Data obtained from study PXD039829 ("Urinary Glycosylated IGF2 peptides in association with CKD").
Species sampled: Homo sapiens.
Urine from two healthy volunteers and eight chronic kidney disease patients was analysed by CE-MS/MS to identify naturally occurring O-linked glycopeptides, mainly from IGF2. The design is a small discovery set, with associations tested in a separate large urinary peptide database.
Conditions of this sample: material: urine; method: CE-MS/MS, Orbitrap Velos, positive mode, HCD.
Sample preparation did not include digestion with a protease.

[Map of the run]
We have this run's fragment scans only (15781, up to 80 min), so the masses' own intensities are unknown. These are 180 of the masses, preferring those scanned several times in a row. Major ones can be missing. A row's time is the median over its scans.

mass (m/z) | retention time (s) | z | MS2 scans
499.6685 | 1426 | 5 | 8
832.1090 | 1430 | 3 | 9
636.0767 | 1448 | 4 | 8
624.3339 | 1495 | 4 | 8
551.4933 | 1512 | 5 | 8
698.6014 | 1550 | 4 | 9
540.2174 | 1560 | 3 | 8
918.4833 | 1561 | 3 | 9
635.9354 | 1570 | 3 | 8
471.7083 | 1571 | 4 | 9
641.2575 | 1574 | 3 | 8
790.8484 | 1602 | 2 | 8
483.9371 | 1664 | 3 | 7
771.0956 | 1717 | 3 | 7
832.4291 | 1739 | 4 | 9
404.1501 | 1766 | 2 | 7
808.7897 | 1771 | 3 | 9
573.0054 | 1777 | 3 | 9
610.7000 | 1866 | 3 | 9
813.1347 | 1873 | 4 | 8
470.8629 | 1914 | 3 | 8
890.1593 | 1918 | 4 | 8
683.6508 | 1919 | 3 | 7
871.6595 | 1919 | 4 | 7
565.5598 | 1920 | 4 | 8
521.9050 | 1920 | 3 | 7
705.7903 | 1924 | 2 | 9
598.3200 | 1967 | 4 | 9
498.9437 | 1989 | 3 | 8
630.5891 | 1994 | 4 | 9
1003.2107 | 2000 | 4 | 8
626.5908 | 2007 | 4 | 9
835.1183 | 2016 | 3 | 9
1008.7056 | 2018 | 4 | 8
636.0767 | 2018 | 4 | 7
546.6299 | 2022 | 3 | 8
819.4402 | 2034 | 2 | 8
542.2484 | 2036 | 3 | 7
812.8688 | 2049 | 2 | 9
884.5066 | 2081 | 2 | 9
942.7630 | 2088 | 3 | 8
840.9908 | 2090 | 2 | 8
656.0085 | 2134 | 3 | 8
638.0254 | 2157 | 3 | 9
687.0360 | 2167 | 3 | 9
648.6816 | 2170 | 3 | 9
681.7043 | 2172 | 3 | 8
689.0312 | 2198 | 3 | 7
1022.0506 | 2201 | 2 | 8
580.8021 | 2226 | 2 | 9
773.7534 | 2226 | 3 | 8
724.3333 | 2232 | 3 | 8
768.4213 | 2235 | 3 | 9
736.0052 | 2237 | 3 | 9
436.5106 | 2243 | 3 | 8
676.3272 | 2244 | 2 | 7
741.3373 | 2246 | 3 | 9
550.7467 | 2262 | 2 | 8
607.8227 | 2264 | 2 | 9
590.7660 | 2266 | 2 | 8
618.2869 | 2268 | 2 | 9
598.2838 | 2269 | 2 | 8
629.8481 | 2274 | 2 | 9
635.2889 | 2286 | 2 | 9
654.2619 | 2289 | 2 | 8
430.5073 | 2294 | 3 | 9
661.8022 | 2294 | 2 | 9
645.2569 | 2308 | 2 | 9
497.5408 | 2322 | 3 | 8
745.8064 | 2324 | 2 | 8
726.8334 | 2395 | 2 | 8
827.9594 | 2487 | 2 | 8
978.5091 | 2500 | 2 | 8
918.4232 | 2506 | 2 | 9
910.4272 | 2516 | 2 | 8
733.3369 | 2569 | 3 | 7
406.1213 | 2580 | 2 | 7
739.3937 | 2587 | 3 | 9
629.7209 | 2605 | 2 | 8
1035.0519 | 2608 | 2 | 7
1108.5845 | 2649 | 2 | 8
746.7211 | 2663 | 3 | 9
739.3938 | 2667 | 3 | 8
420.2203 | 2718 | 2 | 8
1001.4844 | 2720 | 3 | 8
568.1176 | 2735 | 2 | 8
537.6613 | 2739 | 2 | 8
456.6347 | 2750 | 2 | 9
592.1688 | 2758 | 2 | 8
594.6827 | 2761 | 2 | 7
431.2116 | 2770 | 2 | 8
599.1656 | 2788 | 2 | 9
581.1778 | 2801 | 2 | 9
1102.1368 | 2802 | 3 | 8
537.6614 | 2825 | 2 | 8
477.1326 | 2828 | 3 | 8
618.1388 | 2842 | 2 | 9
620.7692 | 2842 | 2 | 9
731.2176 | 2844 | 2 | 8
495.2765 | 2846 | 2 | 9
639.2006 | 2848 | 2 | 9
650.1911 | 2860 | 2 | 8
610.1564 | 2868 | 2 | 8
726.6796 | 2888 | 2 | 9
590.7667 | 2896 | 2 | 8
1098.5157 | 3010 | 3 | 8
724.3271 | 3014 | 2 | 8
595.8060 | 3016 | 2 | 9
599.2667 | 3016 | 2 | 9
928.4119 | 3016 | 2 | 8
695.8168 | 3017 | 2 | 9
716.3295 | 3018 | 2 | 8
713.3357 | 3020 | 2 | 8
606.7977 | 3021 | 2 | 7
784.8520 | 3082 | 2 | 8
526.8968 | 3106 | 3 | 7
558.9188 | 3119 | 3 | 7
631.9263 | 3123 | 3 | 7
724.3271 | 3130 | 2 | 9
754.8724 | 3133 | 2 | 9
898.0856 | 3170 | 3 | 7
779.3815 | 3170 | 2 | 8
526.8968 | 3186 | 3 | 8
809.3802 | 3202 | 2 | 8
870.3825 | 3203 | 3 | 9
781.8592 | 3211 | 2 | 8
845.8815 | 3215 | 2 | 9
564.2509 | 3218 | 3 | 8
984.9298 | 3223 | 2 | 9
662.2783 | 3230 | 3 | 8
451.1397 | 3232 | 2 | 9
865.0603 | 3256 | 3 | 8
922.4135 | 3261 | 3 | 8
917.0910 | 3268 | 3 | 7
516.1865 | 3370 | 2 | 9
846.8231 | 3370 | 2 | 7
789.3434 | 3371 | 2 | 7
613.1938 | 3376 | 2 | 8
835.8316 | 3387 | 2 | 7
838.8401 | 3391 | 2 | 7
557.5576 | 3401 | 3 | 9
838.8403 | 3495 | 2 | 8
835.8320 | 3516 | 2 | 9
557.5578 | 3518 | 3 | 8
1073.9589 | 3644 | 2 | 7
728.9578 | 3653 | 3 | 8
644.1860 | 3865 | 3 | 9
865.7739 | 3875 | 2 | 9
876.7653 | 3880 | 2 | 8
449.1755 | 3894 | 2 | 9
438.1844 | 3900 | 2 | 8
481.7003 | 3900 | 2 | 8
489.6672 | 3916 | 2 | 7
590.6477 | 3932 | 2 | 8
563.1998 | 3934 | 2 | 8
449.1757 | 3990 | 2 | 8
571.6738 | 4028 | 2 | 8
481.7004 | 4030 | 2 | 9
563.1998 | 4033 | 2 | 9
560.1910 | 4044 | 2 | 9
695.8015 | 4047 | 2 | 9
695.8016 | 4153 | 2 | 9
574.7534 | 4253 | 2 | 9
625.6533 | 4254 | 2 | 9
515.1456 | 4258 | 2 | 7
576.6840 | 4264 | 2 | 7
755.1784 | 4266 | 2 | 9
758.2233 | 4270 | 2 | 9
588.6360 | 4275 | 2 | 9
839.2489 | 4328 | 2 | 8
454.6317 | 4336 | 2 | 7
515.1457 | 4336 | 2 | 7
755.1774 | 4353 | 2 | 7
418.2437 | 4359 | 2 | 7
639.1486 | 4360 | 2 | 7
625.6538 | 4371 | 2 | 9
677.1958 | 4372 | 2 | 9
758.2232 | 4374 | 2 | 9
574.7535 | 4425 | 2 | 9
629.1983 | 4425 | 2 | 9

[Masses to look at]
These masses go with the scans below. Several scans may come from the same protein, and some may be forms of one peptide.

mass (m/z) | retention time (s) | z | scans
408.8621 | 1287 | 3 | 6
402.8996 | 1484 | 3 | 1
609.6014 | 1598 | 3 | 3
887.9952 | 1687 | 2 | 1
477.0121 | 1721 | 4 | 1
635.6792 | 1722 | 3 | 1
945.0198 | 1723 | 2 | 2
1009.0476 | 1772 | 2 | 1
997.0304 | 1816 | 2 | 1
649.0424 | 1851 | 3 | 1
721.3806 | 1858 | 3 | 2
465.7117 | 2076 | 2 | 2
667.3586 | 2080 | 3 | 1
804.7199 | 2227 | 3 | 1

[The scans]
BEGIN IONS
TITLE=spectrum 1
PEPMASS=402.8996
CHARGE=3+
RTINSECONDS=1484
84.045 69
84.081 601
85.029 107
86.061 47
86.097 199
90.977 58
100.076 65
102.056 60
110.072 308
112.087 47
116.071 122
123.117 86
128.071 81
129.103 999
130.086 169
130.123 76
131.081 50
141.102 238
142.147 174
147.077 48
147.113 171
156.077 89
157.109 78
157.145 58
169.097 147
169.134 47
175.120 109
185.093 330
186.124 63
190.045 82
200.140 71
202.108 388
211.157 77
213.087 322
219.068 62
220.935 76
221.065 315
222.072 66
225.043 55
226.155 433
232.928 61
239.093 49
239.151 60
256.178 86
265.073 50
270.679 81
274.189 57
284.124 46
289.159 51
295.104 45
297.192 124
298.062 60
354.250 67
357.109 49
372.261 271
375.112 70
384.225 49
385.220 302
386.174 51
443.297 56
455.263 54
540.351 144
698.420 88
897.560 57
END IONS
Hits: {"PDPAKSAPAPKK": 0.99}
Protein: Histone H2B type 1-H (H2BC9, Q93079) (or a close relative)
Ion assignments:
y1-H2O	129.10
imm(K-NH3)	84.08
a2	185.09
b2	213.09
y3	372.26
y1	147.11
y1-NH3	130.09
y5	540.35
y7	698.42
y5^2	270.68
y3-H2O	354.25
y9	897.56
y4	443.30

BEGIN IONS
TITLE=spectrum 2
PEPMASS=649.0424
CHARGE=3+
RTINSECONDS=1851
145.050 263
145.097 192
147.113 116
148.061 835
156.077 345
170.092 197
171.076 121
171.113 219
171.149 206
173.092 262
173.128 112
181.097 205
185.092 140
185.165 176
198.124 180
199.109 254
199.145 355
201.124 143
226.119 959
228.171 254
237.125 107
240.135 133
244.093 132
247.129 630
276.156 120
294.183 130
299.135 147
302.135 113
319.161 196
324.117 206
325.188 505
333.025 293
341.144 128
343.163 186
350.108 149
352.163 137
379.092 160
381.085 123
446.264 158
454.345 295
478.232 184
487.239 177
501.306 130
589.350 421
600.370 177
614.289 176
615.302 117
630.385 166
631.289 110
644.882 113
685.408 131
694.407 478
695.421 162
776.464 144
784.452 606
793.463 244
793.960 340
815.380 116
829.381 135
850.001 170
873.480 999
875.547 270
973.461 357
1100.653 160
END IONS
Hits: {"VRYTKKVPQVSTPTLVE": 0.99}
Protein: Albumin (ALB, P02768)
Ion assignments:
y1	148.06
y2	247.13
b14-H2O^2	784.45
int VPQ	325.19
b12^2	694.41
b14^2 13C	793.96
b7	875.55
b14^2	793.46
b10^2	600.37
b15^2	850.00
b9	1100.65
b12-H2O^2	685.41

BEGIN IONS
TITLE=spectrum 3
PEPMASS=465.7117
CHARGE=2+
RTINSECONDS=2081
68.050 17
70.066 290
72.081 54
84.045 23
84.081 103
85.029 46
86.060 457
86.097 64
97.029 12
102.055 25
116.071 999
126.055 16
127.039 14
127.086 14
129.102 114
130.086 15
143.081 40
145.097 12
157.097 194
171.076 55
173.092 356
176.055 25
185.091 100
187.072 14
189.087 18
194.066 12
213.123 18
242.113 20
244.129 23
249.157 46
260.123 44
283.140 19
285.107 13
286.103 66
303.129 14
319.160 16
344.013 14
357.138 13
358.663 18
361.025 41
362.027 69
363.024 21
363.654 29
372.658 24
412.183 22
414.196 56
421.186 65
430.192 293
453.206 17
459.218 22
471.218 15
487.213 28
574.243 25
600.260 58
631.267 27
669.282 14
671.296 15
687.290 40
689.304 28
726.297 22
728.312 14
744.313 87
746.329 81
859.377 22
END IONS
Hits: {"DKGESGPSGP": 0.95}
Protein: Collagen alpha-1(I) chain (COL1A1, P02452)
Ion assignments:
y1	116.07
y2	173.09
b4	430.19
imm(P)	70.07
int PS-CO	157.10
imm(K-NH3)	84.08
int PS	185.09
y5	414.20
y3	260.12
y8	687.29
imm(E)	102.06
b6	574.24
b2	244.13
imm(E-H2O)	84.05
b4-H2O	412.18
y3-H2O	242.11
b3-H2O	283.14
b7	671.30
y8-H2O	669.28
int GE	187.07

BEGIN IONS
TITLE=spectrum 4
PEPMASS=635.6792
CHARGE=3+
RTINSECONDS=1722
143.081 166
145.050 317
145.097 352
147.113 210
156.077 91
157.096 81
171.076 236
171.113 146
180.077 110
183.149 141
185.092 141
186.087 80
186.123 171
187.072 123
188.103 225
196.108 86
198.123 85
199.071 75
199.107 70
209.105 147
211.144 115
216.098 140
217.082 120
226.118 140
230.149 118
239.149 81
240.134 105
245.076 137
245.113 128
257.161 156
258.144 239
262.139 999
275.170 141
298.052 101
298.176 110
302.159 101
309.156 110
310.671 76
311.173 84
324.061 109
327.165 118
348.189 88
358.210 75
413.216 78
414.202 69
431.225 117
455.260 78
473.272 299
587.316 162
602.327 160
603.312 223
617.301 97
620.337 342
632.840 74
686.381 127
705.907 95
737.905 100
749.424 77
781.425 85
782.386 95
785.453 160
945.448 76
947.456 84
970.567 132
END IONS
Hits: {"NTKSPLFM(+15.99)GKVVNPTQK": 0.99}
Protein: Alpha-1-antitrypsin (SERPINA1, P01009)
Ion assignments:
y4	473.27
y2-NH3	258.14
a2	188.10
y1	147.11
y5	587.32
y7	785.45
y2-H2O	257.16
y2	275.17
b2	216.10
y9	970.57
y6	686.38
b3-NH3	327.17
b4	431.23
int SPL	298.18
y13^2	737.91
y13-CH4SO^2	705.91
y14^2	781.43
int VNP	311.17
y4-H2O	455.26
b4-H2O	413.22
y14-CH4SO^2	749.42
y3-H2O	358.21
b2-NH3	199.07
y11^2	632.84
b4-NH3	414.20

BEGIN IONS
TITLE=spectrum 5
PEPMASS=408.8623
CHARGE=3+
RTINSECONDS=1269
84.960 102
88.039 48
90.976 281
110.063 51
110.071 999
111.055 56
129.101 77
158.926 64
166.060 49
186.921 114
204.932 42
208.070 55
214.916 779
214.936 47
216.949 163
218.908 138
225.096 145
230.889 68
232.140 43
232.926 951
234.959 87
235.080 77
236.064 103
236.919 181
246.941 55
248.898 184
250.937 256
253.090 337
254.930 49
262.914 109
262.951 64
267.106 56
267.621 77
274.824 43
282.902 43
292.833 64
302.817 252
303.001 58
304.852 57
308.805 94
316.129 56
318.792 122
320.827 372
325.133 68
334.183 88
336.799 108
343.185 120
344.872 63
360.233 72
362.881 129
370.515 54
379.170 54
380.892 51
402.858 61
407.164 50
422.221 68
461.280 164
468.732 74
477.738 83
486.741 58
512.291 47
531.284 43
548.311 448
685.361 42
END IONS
Hits: {"DHEGTHSTKRG": 0.99}
Protein: Fibrinogen alpha chain (FGA, P02671)
Ion assignments:
imm(H)	110.07
y5	548.31
b2	253.09
y4	461.28
a2	225.10
y6^2	343.19
y6-H2O^2	334.18
y9-H2O^2	477.74
b2-H2O	235.08
y3	360.23
y8^2	422.22
parent-H2O^3	402.86
y9^2	486.74
y10^3	370.52
a1	88.04
y5-NH3	531.28
y2	232.14
y6	685.36

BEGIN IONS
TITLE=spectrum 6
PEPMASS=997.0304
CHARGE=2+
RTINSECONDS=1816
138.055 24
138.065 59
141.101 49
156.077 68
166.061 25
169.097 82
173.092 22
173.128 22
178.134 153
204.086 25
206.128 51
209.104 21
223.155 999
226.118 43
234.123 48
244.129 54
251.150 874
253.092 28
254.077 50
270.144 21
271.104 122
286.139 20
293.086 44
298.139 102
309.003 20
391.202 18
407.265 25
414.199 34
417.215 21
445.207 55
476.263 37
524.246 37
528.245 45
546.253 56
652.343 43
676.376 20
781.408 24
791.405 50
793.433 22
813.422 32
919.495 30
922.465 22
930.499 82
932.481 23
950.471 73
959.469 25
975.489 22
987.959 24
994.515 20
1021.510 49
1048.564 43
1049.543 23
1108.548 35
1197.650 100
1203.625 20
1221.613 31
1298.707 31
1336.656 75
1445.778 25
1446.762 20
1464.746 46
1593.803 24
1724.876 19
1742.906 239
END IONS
Hits: {"HLPAEFTPAVHASLDKFL": 0.90}
Protein: Hemoglobin subunit alpha (HBA1, P69905) (or a close relative)
Ion assignments:
a2	223.16
b2	251.15
y16	1742.91
int PAE	298.14
y11	1197.65
y8	930.50
int PA	169.10
int PAEFT	546.25
int PAEF	445.21
int DK	244.13
int PA-CO	141.10
int PAVHA	476.26
y12	1298.71
y17-H2O^2	919.50
y3	407.27
y13	1445.78
y7	793.43
b17-H2O^2	922.47
int FTPA	417.22
int HA	209.10
int TPA	270.14
y16-H2O	1724.88

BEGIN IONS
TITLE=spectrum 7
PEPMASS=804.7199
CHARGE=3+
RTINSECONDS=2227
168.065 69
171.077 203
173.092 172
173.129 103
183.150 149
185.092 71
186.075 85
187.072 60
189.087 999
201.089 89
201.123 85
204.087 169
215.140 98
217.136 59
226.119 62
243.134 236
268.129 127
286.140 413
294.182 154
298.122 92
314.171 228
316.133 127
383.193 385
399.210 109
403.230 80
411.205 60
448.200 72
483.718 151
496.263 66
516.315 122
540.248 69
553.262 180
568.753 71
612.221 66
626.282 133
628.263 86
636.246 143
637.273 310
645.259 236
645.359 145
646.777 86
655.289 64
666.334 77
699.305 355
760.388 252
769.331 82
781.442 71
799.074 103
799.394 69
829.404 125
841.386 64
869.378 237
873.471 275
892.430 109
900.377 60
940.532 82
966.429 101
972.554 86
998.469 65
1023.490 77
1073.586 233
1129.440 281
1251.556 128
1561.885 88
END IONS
Hits: {"MTDGLHNMGGDPITVIDEIRDL": 0.99}
Protein: Complement factor B (CFB, P00751)
Ion assignments:
int DGL	286.14
int GDPI	383.19
b6-H2O	637.27
b11	1129.44
y7	873.47
y6	760.39
y9	1073.59
y5	645.36
y4	516.32
b7	769.33
y3	403.23
b6	655.29
b8	900.38

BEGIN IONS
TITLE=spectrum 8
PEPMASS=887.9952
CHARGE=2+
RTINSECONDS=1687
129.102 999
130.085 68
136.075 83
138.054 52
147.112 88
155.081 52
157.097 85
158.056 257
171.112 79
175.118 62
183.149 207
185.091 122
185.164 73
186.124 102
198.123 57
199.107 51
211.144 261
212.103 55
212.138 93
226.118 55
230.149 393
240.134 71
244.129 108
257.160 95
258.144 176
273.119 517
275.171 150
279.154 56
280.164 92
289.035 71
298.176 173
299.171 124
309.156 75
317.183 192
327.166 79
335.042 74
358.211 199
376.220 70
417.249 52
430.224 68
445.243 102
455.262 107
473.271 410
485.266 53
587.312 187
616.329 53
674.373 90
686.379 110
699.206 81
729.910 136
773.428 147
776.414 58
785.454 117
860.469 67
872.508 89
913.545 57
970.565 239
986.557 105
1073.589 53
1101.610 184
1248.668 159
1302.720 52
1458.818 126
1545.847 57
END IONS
Compared with scan 4, this peptide measures about 130.04 Da lighter. Recurring here: scan 4's y1, y2, y4, y5, y6, y7 and y9.
Hits: {"TKSPLFMGKVVNPTQK": 0.99}
Protein: Alpha-1-antitrypsin (SERPINA1, P01009)
Ion assignments:
y1-H2O	129.10
y4	473.27
b2	230.15
int PL	211.14
y9	970.57
int PL-CO	183.15
y3-H2O	358.21
b3	317.18
y5	587.31
y10	1101.61
y2-NH3	258.14
int SPL	298.18
y11	1248.67
y2	275.17
y14^2	773.43
y13^2	729.91
y13	1458.82
b3-H2O	299.17
int SP	185.09
y7	785.45
y6	686.38
y4-H2O	455.26
int SPLF	445.24
int GK	186.12
y2-H2O	257.16
b2-H2O	212.14
int SPL-H2O	280.16
int PLFMGK	674.37
y1	147.11
int SP-CO	157.10
int PT-CO	171.11
int PTQ	327.17
int PTQ-H2O	309.16
y3	376.22
y1-NH3	130.09
y8	913.55
y14	1545.85
int NP	212.10
y11-NH3^2	616.33
b12	1302.72
int PT	199.11

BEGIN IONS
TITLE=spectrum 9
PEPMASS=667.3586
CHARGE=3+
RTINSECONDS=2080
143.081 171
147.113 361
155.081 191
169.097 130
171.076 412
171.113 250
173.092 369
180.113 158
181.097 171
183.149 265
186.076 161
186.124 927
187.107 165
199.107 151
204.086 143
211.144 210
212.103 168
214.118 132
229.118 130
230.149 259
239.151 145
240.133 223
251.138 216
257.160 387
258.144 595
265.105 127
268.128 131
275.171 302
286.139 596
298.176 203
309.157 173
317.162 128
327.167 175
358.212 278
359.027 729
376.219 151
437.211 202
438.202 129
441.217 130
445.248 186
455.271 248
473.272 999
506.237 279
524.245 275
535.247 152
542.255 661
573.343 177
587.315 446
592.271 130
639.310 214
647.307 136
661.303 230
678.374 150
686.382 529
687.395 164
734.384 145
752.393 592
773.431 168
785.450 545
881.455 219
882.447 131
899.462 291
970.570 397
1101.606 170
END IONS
Against scan 8, this peptide measures about 225.08 Da heavier. Recurring here: that scan's y3, y4, y5, y6, y7, y9, y10 and y14^2. Moved by the same mass: that scan's b3 to 542.26 (b5 here).
Hits: {"(-17.03)-QNTKSPLFMGKVVNPTQK": 0.99}
Protein: Alpha-1-antitrypsin (SERPINA1, P01009)
Ion assignments:
y4	473.27
int GK	186.12
b5	542.26
y2-NH3	258.14
b7	752.39
y7	785.45
y6	686.38
y5	587.32
y9	970.57
y2-H2O	257.16
y1	147.11
y2	275.17
b8	899.46
y3-H2O	358.21
b5-H2O	524.25
int PL-CO	183.15
int TK	230.15
int PT-CO	171.11
b8-H2O	881.46
b6	639.31
int PL	211.14
int SPL	298.18
b4-H2O	437.21
int SPLF	445.25
int PTQ	327.17
int PTQ-H2O	309.16
int PT-H2O	181.10
y10	1101.61
int NP	212.10
y14^2	773.43
y3	376.22
int PT	199.11
b7-H2O	734.38
int VN	214.12
b4-NH3	438.20
int MGK	317.16

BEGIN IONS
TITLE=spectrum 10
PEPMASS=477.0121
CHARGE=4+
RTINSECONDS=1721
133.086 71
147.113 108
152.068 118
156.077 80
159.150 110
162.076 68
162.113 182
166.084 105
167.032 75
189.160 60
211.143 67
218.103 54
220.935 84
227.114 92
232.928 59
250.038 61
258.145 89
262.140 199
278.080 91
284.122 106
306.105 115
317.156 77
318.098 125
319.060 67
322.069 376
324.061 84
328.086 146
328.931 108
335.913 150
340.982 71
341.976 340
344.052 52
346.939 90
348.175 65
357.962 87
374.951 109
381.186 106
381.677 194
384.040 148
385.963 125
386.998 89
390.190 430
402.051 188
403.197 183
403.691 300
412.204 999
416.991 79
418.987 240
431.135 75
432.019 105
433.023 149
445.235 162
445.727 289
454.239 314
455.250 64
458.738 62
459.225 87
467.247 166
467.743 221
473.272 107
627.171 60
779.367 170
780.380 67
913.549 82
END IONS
Relative to scan 8, the neutral mass is about 130.04 Da heavier. Shared peaks include scan 8's y1, y4 and y8.
Hits: {"NTKSPLFM(+15.99)GKVVNPTQK": 0.60, "other": 0.40}
Protein: Alpha-1-antitrypsin (SERPINA1, P01009), if the peptide is right
Ion assignments:
y1	147.11
y4	473.27
y2-NH3	258.15
b8-H2O^2	459.23
y8	913.55

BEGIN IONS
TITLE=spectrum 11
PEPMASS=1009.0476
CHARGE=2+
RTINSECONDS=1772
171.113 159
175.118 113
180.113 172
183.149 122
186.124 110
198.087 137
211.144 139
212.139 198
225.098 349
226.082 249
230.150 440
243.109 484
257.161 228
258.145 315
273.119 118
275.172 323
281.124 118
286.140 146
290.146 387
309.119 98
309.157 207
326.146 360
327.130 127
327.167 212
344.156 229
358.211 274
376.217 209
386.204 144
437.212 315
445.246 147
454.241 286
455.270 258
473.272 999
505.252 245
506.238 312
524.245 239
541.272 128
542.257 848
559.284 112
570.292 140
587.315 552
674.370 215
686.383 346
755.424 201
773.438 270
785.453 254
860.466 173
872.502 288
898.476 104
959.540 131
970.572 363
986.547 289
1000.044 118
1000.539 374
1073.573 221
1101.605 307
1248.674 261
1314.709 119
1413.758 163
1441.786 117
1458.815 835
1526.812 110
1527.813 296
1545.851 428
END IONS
Relative to scan 9, the neutral mass is about 17.03 Da heavier. Recurring here: scan 9's y2, y3, y4, y5, y6, y7, y9 and y10. Shifted by that mass: scan 9's b5 to 559.28.
Hits: {"QNTKSPLFMGKVVNPTQK": 0.99}
Protein: Alpha-1-antitrypsin (SERPINA1, P01009)
Ion assignments:
y4	473.27
b5-NH3	542.26
y13	1458.82
y5	587.32
b2	243.11
int TK	230.15
y14	1545.85
parent-NH3^2	1000.54
y9	970.57
b3-H2O	326.15
b2-H2O	225.10
y6	686.38
y2	275.17
y2-NH3	258.15
y10	1101.61
b14-NH3	1527.81
b4-H2O	454.24
y3-H2O	358.21
y11	1248.67
y7	785.45
b2-NH3	226.08
b3	344.16
y2-H2O	257.16
int PLFMGK	674.37
int PTQ	327.17
y3	376.22
int PTQ-H2O	309.16
int TK-H2O	212.14
b13-NH3	1413.76
int SPLF	445.25
y5-NH3	570.29
int PL	211.14
b5-H2O	541.27
b3-NH3	327.13
int PL-CO	183.15
parent-H2O^2	1000.04
y13-NH3	1441.79
b5	559.28
int GK	186.12
b14-H2O	1526.81
b8-H2O	898.48

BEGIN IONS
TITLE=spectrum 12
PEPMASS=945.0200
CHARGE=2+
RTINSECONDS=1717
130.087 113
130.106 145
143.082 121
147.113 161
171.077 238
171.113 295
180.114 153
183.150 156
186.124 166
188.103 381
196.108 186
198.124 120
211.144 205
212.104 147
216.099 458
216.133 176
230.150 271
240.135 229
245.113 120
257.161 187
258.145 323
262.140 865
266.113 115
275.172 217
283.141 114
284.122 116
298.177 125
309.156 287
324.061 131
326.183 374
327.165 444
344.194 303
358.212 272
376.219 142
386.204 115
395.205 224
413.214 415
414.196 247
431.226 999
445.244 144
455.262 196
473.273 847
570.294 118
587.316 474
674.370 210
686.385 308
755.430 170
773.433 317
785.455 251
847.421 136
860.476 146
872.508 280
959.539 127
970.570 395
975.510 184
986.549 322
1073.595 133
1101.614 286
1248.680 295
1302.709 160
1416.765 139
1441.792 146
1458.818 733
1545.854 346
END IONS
Against scan 4, the neutral mass is about 15.99 Da lighter. The peaks in common include that scan's b4, y1, y2, y4, y5, y6, y7 and y9. Moved by the same mass, divided by the ion's charge: scan 4's y14^2 to 773.43.
Hits: {"NTKSPLFMGKVVNPTQK": 0.99}
Protein: Alpha-1-antitrypsin (SERPINA1, P01009)
Ion assignments:
b4	431.23
y4	473.27
y13	1458.82
y5	587.32
b2	216.10
b3-NH3	327.17
b4-H2O	413.21
y9	970.57
a2	188.10
b3-H2O	326.18
y14	1545.85
y2-NH3	258.15
y14^2	773.43
y6	686.39
b3	344.19
y11	1248.68
y10	1101.61
y3-H2O	358.21
int TK	230.15
y7	785.46
b4-NH3	414.20
y2	275.17
int PLFMGK	674.37
int PL	211.14
y4-H2O	455.26
y2-H2O	257.16
int KS	216.13
int GK	186.12
y1	147.11
int PL-CO	183.15
int NP	212.10
y13-NH3	1441.79
int SPLF	445.24
y3	376.22
b13	1416.77
int SPL	298.18
int KS-H2O	198.12
y5-NH3	570.29
y1-NH3	130.09

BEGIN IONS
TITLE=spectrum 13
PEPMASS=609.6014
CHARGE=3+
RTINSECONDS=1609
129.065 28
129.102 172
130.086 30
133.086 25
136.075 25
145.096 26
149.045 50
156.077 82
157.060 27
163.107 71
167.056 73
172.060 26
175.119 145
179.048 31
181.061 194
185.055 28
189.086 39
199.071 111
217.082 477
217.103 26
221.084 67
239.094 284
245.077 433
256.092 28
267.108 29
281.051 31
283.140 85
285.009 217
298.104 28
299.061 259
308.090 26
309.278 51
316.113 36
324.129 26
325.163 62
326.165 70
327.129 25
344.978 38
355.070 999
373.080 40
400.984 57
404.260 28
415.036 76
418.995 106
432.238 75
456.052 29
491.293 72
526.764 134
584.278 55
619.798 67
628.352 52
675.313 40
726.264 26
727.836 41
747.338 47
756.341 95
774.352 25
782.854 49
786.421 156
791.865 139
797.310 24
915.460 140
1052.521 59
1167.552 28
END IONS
Hits: {"DEAGSEADHEGTHSTKR": 0.99}
Protein: Fibrinogen alpha chain (FGA, P02671)
Ion assignments:
a2	217.08
b2	245.08
y7	786.42
y1	175.12
y8	915.46
y15^2	791.87
y9^2	526.76
y14^2	756.34
y4	491.29
y11^2	619.80
y9	1052.52
y10^2	584.28
y5	628.35
y15-H2O^2	782.85
y14-H2O^2	747.34
y13^2	727.84
y12-H2O^2	675.31
b3	316.11
y10	1167.55
y3	404.26
b3-H2O	298.10
int ADH	324.13

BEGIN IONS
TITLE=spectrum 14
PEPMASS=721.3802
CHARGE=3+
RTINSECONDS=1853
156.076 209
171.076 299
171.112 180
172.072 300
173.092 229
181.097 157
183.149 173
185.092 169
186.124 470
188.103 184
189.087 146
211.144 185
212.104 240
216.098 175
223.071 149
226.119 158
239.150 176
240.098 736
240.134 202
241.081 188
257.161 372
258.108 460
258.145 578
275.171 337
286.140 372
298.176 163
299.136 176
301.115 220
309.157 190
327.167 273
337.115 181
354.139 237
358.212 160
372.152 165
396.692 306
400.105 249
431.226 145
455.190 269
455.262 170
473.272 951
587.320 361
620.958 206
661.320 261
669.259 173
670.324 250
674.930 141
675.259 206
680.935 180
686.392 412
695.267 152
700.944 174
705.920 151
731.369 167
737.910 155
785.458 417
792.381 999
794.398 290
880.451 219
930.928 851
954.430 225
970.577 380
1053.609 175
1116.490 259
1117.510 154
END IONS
Against scan 4, this peptide measures about 257.10 Da heavier. Shared peaks include that scan's y2, y4, y5, y6, y7, y9 and y13^2.
Hits: {"EQNTKSPLFM(+15.99)GKVVNPTQK": 0.99}
Protein: Alpha-1-antitrypsin (SERPINA1, P01009)
Ion assignments:
y4	473.27
b2-H2O	240.10
y2-NH3	258.15
b2	258.11
y7	785.46
y6	686.39
y9	970.58
y2-H2O	257.16
y5	587.32
y2	275.17
int PTQ	327.17
b4-H2O	455.19
b6-H2O	670.32
b3-H2O	354.14
b8-H2O	880.45
int PTQ-H2O	309.16
b2-NH3	241.08
y10-CH4SO	1053.61
y4-H2O	455.26
b3	372.15
int SPL	298.18
y3-H2O	358.21
y13^2	737.91
int NTKS	431.23

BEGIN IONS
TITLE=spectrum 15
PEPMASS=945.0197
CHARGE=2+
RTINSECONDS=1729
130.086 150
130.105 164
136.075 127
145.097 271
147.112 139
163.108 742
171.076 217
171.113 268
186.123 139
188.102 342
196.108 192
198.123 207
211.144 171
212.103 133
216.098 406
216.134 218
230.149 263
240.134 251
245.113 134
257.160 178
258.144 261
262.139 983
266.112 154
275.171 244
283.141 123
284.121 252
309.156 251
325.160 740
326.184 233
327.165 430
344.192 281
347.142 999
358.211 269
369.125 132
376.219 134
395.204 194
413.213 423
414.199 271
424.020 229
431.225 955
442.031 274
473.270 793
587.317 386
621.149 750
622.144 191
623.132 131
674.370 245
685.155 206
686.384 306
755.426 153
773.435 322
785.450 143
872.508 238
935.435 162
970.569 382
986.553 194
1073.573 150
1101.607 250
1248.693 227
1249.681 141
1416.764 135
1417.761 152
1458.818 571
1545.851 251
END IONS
Same precursor as scan 12 and at about the same time. The peaks in common include scan 12's y6, y7, y9, y10, y11, y13, y14 and y14^2.
Hits: {"NTKSPLFMGKVVNPTQK": 0.99}
Protein: Alpha-1-antitrypsin (SERPINA1, P01009)
Ion assignments:
b4	431.23
y4	473.27
y13	1458.82
b3-NH3	327.17
b4-H2O	413.21
b2	216.10
y5	587.32
y9	970.57
a2	188.10
y14^2	773.44
y6	686.38
b3	344.19
b4-NH3	414.20
y3-H2O	358.21
int TK	230.15
y2-NH3	258.14
y14	1545.85
y10	1101.61
int PLFMGK	674.37
y2	275.17
b3-H2O	326.18
y11	1248.69
int KS	216.13
int KS-H2O	198.12
y2-H2O	257.16
int PL	211.14
b13 13C	1417.76
y1-NH3	130.09
y7	785.45
y1	147.11
int GK	186.12
b13	1416.76
y3	376.22
int NP	212.10

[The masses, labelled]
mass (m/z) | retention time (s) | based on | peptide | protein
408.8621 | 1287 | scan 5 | DHEGTHSTKRG | FGA
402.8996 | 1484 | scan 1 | PDPAKSAPAPKK | H2BC9 (or a close relative)
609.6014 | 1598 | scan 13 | DEAGSEADHEGTHSTKR | FGA
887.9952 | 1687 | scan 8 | TKSPLFMGKVVNPTQK | SERPINA1
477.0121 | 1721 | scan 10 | NTKSPLFM(+15.99)GKVVNPTQK (uncertain) | SERPINA1, if the peptide is right
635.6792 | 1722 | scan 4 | NTKSPLFM(+15.99)GKVVNPTQK | SERPINA1
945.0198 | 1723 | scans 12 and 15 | NTKSPLFMGKVVNPTQK | SERPINA1
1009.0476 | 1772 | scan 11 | QNTKSPLFMGKVVNPTQK | SERPINA1
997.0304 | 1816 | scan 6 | HLPAEFTPAVHASLDKFL | HBA1 (or a close relative)
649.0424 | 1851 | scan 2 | VRYTKKVPQVSTPTLVE | ALB
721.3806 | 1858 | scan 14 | EQNTKSPLFM(+15.99)GKVVNPTQK | SERPINA1
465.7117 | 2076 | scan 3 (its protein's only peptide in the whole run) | DKGESGPSGP | COL1A1 (rests on one peptide)
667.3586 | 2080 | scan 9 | (-17.03)-QNTKSPLFMGKVVNPTQK | SERPINA1
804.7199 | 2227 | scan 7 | MTDGLHNMGGDPITVIDEIRDL | CFB

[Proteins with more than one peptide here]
- Scans 4, 8, 9, 11, 12, 14 and 15: 4 peptides of Alpha-1-antitrypsin (SERPINA1, P01009). These scans cover residues 400-418 of its 418 residues. Scan 10 may belong here too.
- Scans 5 and 13: 2 peptides of Fibrinogen alpha chain (FGA, P02671). These scans cover residues 605-622 of its 866 residues.